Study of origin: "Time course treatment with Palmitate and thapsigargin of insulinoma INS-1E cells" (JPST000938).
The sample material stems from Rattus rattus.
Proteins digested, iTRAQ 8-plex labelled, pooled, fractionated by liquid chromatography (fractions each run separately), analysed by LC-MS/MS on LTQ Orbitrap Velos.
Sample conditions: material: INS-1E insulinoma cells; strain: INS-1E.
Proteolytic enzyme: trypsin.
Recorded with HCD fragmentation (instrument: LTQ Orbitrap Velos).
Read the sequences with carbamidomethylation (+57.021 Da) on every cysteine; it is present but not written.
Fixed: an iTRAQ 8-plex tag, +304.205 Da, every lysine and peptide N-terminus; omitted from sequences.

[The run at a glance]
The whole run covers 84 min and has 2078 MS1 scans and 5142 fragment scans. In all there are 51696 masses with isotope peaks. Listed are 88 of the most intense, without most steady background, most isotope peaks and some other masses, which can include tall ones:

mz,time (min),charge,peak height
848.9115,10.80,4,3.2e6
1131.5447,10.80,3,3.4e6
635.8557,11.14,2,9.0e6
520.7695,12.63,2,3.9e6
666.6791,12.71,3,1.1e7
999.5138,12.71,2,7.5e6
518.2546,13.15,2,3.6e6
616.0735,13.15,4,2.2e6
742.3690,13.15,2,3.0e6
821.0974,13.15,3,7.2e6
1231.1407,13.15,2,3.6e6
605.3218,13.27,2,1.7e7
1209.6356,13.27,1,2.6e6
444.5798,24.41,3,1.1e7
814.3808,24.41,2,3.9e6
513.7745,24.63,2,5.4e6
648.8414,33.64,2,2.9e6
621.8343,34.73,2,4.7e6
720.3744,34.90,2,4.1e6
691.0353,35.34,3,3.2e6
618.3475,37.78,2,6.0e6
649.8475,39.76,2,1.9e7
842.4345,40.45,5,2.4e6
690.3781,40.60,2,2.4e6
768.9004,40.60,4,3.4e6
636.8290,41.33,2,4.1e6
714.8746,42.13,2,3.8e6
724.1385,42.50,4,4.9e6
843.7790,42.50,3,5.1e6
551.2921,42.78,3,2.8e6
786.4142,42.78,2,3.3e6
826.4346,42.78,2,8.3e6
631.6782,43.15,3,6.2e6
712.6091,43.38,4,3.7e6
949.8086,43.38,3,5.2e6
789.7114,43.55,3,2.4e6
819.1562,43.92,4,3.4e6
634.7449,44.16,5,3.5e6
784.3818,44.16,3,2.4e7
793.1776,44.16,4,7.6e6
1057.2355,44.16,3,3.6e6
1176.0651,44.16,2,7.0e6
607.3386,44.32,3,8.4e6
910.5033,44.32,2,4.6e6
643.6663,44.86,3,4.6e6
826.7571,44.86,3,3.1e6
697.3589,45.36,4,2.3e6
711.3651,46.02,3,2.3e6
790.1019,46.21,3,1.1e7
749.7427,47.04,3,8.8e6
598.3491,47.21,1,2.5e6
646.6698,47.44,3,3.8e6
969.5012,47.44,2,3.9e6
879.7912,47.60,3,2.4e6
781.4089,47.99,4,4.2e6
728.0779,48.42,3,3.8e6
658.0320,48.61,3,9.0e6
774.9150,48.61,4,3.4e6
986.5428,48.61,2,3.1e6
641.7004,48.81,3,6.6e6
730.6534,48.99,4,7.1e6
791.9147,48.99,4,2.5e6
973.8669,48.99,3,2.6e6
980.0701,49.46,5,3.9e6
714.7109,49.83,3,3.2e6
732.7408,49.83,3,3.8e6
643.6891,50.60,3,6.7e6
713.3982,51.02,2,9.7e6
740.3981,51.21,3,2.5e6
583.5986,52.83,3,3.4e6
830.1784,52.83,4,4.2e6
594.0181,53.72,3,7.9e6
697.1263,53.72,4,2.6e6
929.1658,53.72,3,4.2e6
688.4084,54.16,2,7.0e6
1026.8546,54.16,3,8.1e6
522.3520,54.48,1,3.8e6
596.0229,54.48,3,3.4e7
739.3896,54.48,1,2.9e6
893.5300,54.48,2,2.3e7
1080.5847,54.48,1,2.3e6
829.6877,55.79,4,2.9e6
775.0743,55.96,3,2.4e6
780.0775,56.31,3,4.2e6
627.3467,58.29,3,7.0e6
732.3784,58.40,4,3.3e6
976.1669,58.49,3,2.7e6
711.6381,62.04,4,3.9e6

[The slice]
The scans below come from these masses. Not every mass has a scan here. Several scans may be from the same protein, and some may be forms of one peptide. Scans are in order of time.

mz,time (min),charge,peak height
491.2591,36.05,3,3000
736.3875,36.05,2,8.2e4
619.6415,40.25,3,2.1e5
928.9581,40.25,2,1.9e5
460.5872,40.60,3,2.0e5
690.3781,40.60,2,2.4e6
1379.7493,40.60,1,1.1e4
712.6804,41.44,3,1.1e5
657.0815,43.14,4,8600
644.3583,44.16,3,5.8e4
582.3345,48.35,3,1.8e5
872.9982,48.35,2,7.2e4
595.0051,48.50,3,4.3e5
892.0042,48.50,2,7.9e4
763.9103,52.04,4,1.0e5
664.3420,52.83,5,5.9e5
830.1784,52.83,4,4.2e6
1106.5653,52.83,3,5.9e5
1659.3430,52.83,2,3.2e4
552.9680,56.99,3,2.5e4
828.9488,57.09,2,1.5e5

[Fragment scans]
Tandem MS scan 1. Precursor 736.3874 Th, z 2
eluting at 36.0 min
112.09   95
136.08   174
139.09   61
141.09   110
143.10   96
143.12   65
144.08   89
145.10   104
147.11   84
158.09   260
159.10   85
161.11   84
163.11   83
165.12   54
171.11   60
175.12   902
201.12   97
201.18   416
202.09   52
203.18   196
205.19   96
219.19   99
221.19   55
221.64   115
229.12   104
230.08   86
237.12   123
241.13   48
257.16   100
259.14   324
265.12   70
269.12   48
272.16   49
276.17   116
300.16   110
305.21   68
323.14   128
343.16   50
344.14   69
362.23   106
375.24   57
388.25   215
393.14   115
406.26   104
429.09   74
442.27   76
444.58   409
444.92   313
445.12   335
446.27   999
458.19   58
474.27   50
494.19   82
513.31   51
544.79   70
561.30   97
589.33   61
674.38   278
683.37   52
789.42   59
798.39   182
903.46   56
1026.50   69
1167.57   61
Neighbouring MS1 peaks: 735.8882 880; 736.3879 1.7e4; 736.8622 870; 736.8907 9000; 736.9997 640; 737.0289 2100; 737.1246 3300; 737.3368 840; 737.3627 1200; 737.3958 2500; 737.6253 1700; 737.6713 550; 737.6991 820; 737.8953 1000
Peptide candidates:
* TYNDIDAVTR (prob. 99%)
Peak labels: 446.27: y(4), 175.12: y(1), 259.14: y(2)-17, 674.38: y(6), 158.09: y(1)-17, 798.39: b(4), 136.08: immonium Y, 276.17: y(2), 393.14: internal YND, 300.16: internal IDA, 229.12: internal DI, 406.26: b(1), 201.12: internal VT, 561.30: y(5), 112.09: immonium R-17, 230.08: internal ND, 344.14: internal DID, 1026.50: b(6), 305.21: intact tag, 143.12: internal AV-28, 171.11: internal AV, 789.42: y(7), 458.19: internal NDID, 375.24: y(3), 903.46: y(8), 202.09: internal ND-28, 683.37: b(3), 343.16: internal NDI, 272.16: internal AVT

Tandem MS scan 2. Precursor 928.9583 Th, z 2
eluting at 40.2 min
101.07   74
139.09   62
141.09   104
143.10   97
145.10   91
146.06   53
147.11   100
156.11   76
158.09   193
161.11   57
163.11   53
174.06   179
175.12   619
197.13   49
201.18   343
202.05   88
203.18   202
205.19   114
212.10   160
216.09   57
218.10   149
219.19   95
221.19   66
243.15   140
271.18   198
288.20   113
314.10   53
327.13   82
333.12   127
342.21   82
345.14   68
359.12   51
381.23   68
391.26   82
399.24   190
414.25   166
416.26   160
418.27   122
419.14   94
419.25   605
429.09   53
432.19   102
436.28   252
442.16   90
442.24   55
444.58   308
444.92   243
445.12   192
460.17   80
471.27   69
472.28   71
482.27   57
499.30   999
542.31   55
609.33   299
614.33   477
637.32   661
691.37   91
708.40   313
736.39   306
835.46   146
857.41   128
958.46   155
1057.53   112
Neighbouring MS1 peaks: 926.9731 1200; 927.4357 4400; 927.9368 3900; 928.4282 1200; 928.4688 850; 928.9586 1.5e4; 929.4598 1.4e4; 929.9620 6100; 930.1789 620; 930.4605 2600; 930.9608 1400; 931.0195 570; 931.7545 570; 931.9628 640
Peptide candidates:
* NW[Dioxidation]VVTGADDM[Oxidation]QIR (prob. 90%)
Peak labels: 499.30: y(4)-64, 637.32: b(2), 175.12: y(1), 419.25: b(1), 614.33: y(5)-64, 708.40: a(3), 736.39: b(3), 609.33: a(2), 271.18: y(2)-17, 158.09: y(1)-17, 399.24: y(3)-17, 416.26: y(3), 958.46: y(9)-64, 835.46: b(4), 857.41: y(8)-64, 288.20: y(2), 1057.53: y(10)-64, 391.26: a(1), 101.07: immonium Q, 345.14: internal TGAD, 359.12: internal GADD

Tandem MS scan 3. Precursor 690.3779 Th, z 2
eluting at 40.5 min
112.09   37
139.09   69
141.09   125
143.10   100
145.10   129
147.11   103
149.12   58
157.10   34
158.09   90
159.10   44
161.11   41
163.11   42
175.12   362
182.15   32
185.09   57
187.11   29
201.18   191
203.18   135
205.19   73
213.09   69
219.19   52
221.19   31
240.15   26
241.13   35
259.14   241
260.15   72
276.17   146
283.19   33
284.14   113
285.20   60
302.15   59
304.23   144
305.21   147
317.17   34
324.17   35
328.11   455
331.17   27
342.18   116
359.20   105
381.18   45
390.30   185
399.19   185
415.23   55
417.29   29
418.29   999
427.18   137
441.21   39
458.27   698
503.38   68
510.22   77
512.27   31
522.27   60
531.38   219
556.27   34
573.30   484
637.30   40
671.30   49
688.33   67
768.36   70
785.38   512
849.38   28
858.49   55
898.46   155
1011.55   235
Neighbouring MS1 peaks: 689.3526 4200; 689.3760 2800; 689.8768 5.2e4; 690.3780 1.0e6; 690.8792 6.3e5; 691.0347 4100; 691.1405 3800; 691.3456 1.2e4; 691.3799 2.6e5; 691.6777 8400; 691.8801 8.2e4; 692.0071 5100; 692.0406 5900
Peptide candidates:
* LIPDDVM[Oxidation]TR (prob. 99%)
Peak labels: 418.29: b(1), 458.27: y(4)-64, 785.38: y(7)-64, 573.30: y(5)-64, 328.11: internal PDD, 175.12: y(1), 259.14: y(2)-17, 531.38: b(2), 390.30: a(1), 898.46: y(8)-64, 305.21: intact tag, 276.17: y(2), 427.18: internal PDDV, 359.20: y(3)-64, 158.09: y(1)-17, 260.15: y(2)-17 M+1, 503.38: a(2), 688.33: y(6)-64, 522.27: y(4), 858.49: b(5), 637.30: y(5), 112.09: immonium R-17, 849.38: y(7)

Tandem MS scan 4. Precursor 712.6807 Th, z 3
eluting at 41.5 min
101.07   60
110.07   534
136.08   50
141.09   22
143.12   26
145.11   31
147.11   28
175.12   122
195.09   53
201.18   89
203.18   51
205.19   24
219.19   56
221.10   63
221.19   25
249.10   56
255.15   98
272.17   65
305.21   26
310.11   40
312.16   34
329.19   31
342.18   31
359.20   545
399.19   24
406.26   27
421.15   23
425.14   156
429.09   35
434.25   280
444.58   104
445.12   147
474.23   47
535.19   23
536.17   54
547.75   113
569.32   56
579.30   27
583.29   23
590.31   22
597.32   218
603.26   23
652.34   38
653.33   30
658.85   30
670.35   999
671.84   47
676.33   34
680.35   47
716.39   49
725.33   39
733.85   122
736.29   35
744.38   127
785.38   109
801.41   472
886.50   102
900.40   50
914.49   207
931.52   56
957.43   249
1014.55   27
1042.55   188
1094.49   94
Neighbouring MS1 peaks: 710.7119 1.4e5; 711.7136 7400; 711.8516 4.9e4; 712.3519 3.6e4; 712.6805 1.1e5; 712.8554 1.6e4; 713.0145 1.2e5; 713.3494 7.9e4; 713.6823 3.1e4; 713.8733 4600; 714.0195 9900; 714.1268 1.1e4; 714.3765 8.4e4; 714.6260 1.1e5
Peptide candidates:
* EYFGLQHGDDPVDSPR (prob. 99%)
Peak labels: 670.35: y(6), 359.20: y(3), 110.07: immonium H, 801.41: b(4), 434.25: b(1), 957.43: y(9), 597.32: b(2), 914.49: b(5), 1042.55: b(6), 425.14: internal HGDD, 744.38: b(3), 733.85: b(10)^2+, 175.12: y(1), 547.75: y(10)^2+, 785.38: y(7), 886.50: a(5), 255.15: y(2)-17, 1094.49: y(10), 272.17: y(2), 101.07: immonium Q, 569.32: a(2), 195.09: internal HG, 136.08: immonium Y, 900.40: y(8), 716.39: a(3), 474.23: y(4), 310.11: internal HGD, 725.33: b(10)-17^2+, 652.34: y(6)-18, 312.16: internal DPV, 676.33: b(9)^2+, 342.18: y(3)-17, 653.33: y(6)-17, 579.30: b(2)-18, 406.26: a(1), 1014.55: a(6), 305.21: intact tag, 399.19: internal PVDS, 603.26: y(11)-17^2+, 590.31: b(7)^2+

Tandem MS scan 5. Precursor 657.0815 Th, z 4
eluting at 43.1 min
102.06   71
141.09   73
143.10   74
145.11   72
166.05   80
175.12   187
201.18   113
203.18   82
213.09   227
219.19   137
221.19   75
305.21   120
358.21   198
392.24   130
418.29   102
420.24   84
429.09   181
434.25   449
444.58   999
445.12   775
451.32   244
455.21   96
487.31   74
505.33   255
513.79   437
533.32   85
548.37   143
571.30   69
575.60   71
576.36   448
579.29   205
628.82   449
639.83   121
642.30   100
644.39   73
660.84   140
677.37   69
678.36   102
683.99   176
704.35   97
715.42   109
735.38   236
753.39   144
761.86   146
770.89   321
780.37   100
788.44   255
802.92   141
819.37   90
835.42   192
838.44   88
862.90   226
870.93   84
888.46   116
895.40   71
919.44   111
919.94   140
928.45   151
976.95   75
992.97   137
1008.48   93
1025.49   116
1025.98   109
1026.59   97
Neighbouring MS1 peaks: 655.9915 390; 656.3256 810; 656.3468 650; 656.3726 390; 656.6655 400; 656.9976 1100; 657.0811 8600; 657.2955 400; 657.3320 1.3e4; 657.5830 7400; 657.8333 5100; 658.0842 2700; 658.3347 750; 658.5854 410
Peptide candidates:
* SLAPDLSDDEHDPVDSISRPR (prob. 99%)
Peak labels: 576.36: b(3), 513.79: y(9)^2+, 505.33: b(2), 788.44: b(5), 862.90: y(15)^2+, 358.21: y(6)^2+, 175.12: y(1), 683.99: y(18)^3+, 761.86: y(13)^2+, 548.37: a(3), 919.94: y(16)^2+ M+1, 392.24: b(1), 639.83: y(11)^2+, 305.21: intact tag, 1025.49: y(18)^2+, 919.44: y(16)^2+, 715.42: y(6), 1025.98: y(18)^2+ M+1, 704.35: y(12)^2+, 819.37: y(14)^2+, 976.95: y(17)^2+, 487.31: b(2)-18, 102.06: immonium E, 575.60: y(15)^3+, 571.30: y(10)^2+

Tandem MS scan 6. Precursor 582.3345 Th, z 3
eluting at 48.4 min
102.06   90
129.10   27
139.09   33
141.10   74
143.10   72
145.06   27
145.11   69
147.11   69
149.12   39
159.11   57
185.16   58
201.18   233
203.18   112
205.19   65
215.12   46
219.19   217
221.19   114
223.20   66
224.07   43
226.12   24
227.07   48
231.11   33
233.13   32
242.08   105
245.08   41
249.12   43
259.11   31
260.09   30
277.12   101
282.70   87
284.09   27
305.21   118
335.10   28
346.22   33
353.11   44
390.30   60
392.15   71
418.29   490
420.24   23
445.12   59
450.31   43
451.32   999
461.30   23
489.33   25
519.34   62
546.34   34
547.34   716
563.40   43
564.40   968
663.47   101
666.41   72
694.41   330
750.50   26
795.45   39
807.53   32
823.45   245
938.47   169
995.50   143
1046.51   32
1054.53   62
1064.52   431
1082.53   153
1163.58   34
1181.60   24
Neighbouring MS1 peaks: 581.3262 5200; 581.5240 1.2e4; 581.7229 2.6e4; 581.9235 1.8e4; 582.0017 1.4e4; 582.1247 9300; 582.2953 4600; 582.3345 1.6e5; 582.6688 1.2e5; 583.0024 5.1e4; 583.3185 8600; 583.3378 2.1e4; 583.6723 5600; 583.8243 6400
Peptide candidates:
* LEFEDGSVLK (prob. 99%)
Peak labels: 451.32: y(1), 564.40: y(2), 547.34: b(2), 418.29: b(1), 1064.52: b(7)-18, 694.41: b(3), 823.45: b(4), 938.47: b(5), 1082.53: b(7), 995.50: b(6), 305.21: intact tag, 242.08: internal DGS-18, 663.47: y(3), 277.12: internal EF, 102.06: immonium E, 282.70: y(2)^2+, 666.41: a(3), 392.15: internal FED, 1054.53: a(7), 519.34: a(2), 390.30: a(1), 227.07: internal ED-18, 249.12: internal EF-28, 245.08: internal ED, 795.45: a(4), 1163.58: b(8)-18, 807.53: y(5), 259.11: internal EF-18, 260.09: internal DGS, 145.06: internal GS, 750.50: y(4), 1181.60: b(8)

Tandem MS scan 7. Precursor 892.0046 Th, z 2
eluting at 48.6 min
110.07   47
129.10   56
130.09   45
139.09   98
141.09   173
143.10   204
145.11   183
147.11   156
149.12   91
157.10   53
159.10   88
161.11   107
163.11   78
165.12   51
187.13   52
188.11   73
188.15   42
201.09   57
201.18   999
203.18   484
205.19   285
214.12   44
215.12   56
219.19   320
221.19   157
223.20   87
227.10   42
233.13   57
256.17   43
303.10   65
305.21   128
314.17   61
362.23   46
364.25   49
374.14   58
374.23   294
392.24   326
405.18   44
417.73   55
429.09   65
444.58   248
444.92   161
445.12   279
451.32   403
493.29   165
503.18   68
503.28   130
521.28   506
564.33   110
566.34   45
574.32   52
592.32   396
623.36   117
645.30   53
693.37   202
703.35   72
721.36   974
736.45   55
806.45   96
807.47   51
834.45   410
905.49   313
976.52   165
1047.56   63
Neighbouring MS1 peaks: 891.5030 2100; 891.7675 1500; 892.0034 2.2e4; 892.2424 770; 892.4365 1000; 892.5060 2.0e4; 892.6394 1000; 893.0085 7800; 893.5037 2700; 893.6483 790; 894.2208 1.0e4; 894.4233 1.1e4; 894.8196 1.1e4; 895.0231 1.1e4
Peptide candidates:
* SEAELAAALGDK (prob. 99%)
Peak labels: 721.36: b(4), 521.28: b(2), 834.45: b(5), 451.32: y(1), 592.32: b(3), 392.24: b(1), 905.49: b(6), 693.37: a(4), 976.52: b(7), 493.29: a(2), 503.28: b(2)-18, 305.21: intact tag, 623.36: y(3), 564.33: a(3), 806.45: a(5), 703.35: b(4)-18, 1047.56: b(8), 314.17: internal AEL, 201.09: internal EA, 736.45: y(4), 574.32: b(3)-18, 364.25: a(1), 566.34: y(2), 214.12: internal AAA, 256.17: internal LAA

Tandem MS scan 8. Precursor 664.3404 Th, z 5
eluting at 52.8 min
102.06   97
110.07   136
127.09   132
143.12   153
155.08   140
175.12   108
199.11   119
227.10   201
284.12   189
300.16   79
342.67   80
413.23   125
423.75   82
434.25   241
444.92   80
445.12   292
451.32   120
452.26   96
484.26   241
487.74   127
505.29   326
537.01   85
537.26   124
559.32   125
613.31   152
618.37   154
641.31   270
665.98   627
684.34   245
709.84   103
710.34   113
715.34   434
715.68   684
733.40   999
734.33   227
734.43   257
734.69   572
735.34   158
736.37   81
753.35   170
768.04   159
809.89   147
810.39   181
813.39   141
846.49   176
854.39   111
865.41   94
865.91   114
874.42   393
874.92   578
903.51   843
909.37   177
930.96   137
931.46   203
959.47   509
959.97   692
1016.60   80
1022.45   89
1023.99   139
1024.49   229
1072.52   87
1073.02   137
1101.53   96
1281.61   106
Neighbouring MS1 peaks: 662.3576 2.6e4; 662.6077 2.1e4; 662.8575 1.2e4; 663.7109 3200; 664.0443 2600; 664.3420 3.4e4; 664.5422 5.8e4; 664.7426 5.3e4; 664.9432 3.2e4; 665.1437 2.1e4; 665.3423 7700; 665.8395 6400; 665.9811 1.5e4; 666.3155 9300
Peptide candidates:
* EALDLGITGPEGIEISHPEELEAEATHR (prob. 99%)
Peak labels: 733.40: b(4), 903.51: b(6), 959.97: y(17)^2+ M+1, 715.68: y(19)^3+ M+1, 874.92: y(15)^2+ M+1, 959.47: y(17)^2+, 715.34: y(19)^3+, 874.42: y(15)^2+, 505.29: b(2), 641.31: y(11)^2+, 684.34: y(6), 434.25: b(1), 484.26: y(4), 1024.49: y(18)^2+ M+1, 931.46: y(16)^2+ M+1, 227.10: internal PE, 284.12: internal GPE, 810.39: y(14)^2+ M+1, 846.49: b(5), 753.35: y(13)^2+, 768.04: y(21)^3+, 618.37: b(3), 613.31: y(5), 809.89: y(14)^2+, 813.39: y(7), 155.08: internal GP, 1023.99: y(18)^2+, 1073.02: y(19)^2+ M+1, 930.96: y(16)^2+, 110.07: immonium H, 127.09: internal GP-28, 413.23: y(3), 199.11: internal PE-28, 865.91: y(15)-18^2+ M+1, 710.34: y(12)^2+ M+1, 175.12: y(1), 1281.61: y(11), 709.84: y(12)^2+, 102.06: immonium E, 865.41: y(15)-18^2+, 1072.52: y(19)^2+, 342.67: y(6)^2+, 1016.60: b(7), 300.16: internal ALD

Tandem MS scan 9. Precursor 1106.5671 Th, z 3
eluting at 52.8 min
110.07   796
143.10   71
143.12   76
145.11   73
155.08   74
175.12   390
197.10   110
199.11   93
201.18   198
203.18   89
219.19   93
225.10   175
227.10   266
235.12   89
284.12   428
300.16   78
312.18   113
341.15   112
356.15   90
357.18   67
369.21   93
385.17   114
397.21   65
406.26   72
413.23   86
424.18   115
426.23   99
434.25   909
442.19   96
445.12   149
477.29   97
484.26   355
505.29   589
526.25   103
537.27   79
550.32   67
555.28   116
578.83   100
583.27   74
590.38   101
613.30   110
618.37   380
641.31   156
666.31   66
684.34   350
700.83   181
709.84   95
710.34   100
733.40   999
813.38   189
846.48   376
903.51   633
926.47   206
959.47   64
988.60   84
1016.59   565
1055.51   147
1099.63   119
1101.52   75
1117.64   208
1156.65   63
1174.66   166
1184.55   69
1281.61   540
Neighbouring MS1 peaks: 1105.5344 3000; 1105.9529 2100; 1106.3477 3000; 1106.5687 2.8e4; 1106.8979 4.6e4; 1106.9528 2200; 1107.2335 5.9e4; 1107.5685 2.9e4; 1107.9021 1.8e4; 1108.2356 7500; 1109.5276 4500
Same neutral mass as scan 8, at another charge and at about the same time. Shared peaks include scan 8's y(4), y(5), y(6), y(7), y(11), y(11)^2+, y(12)^2+ and y(17)^2+.
Peptide candidates:
* EALDLGITGPEGIEISHPEELEAEATHR (prob. 99%)
Peak labels: 733.40: b(4), 434.25: b(1), 110.07: immonium H, 903.51: b(6), 505.29: b(2), 1016.59: b(7), 1281.61: y(11), 284.12: internal GPE, 175.12: y(1), 618.37: b(3), 846.48: b(5), 484.26: y(4), 684.34: y(6), 227.10: internal PE, 1117.64: b(8), 926.47: y(8), 813.38: y(7), 700.83: y(12)-18^2+, 225.10: internal SH, 1174.66: b(9), 641.31: y(11)^2+, 1055.51: y(9), 1099.63: b(8)-18, 385.17: internal TGPE, 312.18: y(2), 341.15: internal GPEG, 613.30: y(5), 197.10: internal SH-28, 526.25: internal PEGIE, 590.38: a(3), 710.34: y(12)^2+ M+1, 477.29: a(2), 709.84: y(12)^2+, 369.21: internal ITGP, 199.11: internal PE-28, 356.15: internal PEE, 235.12: internal HP, 413.23: y(3), 988.60: a(7), 300.16: internal ALD, 155.08: internal GP, 406.26: a(1), 1184.55: y(10), 397.21: internal PEGI, 959.47: y(17)^2+, 1156.65: b(9)-18

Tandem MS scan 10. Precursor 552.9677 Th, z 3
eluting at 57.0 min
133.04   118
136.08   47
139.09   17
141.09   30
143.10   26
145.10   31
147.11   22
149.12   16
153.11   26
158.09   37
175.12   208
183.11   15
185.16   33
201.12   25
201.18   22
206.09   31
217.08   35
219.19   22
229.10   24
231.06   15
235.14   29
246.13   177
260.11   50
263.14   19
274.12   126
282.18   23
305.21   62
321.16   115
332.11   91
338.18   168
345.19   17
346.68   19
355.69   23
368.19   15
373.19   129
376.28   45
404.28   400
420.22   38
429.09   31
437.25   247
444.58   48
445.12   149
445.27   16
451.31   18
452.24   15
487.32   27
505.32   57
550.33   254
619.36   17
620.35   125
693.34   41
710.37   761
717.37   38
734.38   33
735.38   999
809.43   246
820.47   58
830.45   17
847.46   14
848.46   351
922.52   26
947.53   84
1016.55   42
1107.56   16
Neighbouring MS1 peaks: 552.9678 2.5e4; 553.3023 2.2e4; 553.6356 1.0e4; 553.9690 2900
Peptide candidates:
* VTDDLVCLVYR (prob. 99%)
Peak labels: 735.38: b(4), 710.37: y(5), 404.28: b(1), 848.46: b(5), 550.33: y(4), 437.25: y(3), 809.43: y(6), 175.12: y(1), 246.13: internal CL-28, 338.18: y(2), 373.19: internal LVC, 274.12: internal CL, 620.35: b(3), 133.04: immonium C(cam), 321.16: y(2)-17, 332.11: internal TDD, 947.53: b(6), 305.21: intact tag, 820.47: a(5), 505.32: b(2), 260.11: internal VC, 136.08: immonium Y, 376.28: a(1), 693.34: y(5)-17, 420.22: y(3)-17, 717.37: b(4)-18, 158.09: y(1)-17, 217.08: internal TD, 235.14: internal VY-28, 487.32: b(2)-18, 922.52: y(7), 355.69: y(5)^2+, 263.14: internal VY, 830.45: b(5)-18, 1107.56: b(7), 231.06: internal DD

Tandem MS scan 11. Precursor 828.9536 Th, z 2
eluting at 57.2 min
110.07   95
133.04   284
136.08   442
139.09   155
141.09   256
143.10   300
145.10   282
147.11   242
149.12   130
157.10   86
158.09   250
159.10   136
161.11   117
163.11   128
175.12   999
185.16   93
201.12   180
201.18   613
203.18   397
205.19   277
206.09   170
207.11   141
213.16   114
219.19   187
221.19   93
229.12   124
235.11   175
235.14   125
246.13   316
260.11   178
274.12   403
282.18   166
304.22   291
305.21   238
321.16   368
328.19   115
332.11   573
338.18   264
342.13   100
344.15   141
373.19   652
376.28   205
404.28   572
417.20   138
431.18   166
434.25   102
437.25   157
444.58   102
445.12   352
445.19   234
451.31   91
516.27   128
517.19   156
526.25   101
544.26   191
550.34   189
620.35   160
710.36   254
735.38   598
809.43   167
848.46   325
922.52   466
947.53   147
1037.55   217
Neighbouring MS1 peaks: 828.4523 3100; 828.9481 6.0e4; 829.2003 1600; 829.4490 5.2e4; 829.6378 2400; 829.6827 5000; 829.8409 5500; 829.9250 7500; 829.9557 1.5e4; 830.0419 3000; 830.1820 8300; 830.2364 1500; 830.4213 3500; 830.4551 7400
Same neutral mass as scan 10, in a different charge state and at about the same time. Shared peaks include scan 10's b(6), y(1), y(2), y(3), y(4), y(5), y(6) and y(7).
Peptide candidates:
* VTDDLVCLVYR (prob. 99%)
Peak labels: 175.12: y(1), 373.19: internal LVC, 735.38: b(4), 332.11: internal TDD, 404.28: b(1), 922.52: y(7), 136.08: immonium Y, 321.16: y(2)-17, 848.46: b(5), 133.04: immonium C(cam), 338.18: y(2), 710.36: y(5), 158.09: y(1)-17, 305.21: intact tag, 445.19: internal TDDL, 1037.55: y(8), 376.28: a(1), 550.34: y(4), 809.43: y(6), 620.35: b(3), 437.25: y(3), 947.53: b(6), 344.15: internal DDL, 328.19: internal DLV

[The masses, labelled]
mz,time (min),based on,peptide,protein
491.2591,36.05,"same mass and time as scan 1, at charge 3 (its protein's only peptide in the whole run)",TYNDIDAVTR,Trak1 (rests on one peptide)
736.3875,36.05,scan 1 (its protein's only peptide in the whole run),TYNDIDAVTR,Trak1 (rests on one peptide)
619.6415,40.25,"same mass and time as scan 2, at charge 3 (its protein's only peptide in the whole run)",NW[Dioxidation]VVTGADDM[Oxidation]QIR,Copb2 (rests on one peptide)
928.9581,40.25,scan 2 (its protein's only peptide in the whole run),NW[Dioxidation]VVTGADDM[Oxidation]QIR,Copb2 (rests on one peptide)
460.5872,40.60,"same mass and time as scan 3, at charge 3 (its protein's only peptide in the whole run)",LIPDDVM[Oxidation]TR,Ak3 (rests on one peptide)
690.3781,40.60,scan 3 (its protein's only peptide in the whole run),LIPDDVM[Oxidation]TR,Ak3 (rests on one peptide)
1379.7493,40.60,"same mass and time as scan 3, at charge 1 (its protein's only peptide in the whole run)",LIPDDVM[Oxidation]TR,Ak3 (rests on one peptide)
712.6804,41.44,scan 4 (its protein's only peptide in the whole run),EYFGLQHGDDPVDSPR,Ptpn3 (rests on one peptide)
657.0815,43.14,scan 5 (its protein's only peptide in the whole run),SLAPDLSDDEHDPVDSISRPR,Myo18a (rests on one peptide)
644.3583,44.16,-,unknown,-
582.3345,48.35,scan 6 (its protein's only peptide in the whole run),LEFEDGSVLK,Uchl1 (rests on one peptide)
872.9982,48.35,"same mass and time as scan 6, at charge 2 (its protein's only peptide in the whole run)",LEFEDGSVLK,Uchl1 (rests on one peptide)
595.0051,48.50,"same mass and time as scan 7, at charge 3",SEAELAAALGDK,Lmnb2
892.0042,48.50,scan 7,SEAELAAALGDK,Lmnb2
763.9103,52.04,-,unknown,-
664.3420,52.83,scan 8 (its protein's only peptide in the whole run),EALDLGITGPEGIEISHPEELEAEATHR,Dpysl5 (rests on one peptide)
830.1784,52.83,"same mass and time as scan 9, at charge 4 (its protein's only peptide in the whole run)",EALDLGITGPEGIEISHPEELEAEATHR,Dpysl5 (rests on one peptide)
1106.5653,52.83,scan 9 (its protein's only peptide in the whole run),EALDLGITGPEGIEISHPEELEAEATHR,Dpysl5 (rests on one peptide)
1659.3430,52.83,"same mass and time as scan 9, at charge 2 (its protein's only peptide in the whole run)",EALDLGITGPEGIEISHPEELEAEATHR,Dpysl5 (rests on one peptide)
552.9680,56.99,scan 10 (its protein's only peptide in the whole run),VTDDLVCLVYR,Srp9 (rests on one peptide)
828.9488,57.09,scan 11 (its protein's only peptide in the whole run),VTDDLVCLVYR,Srp9 (rests on one peptide)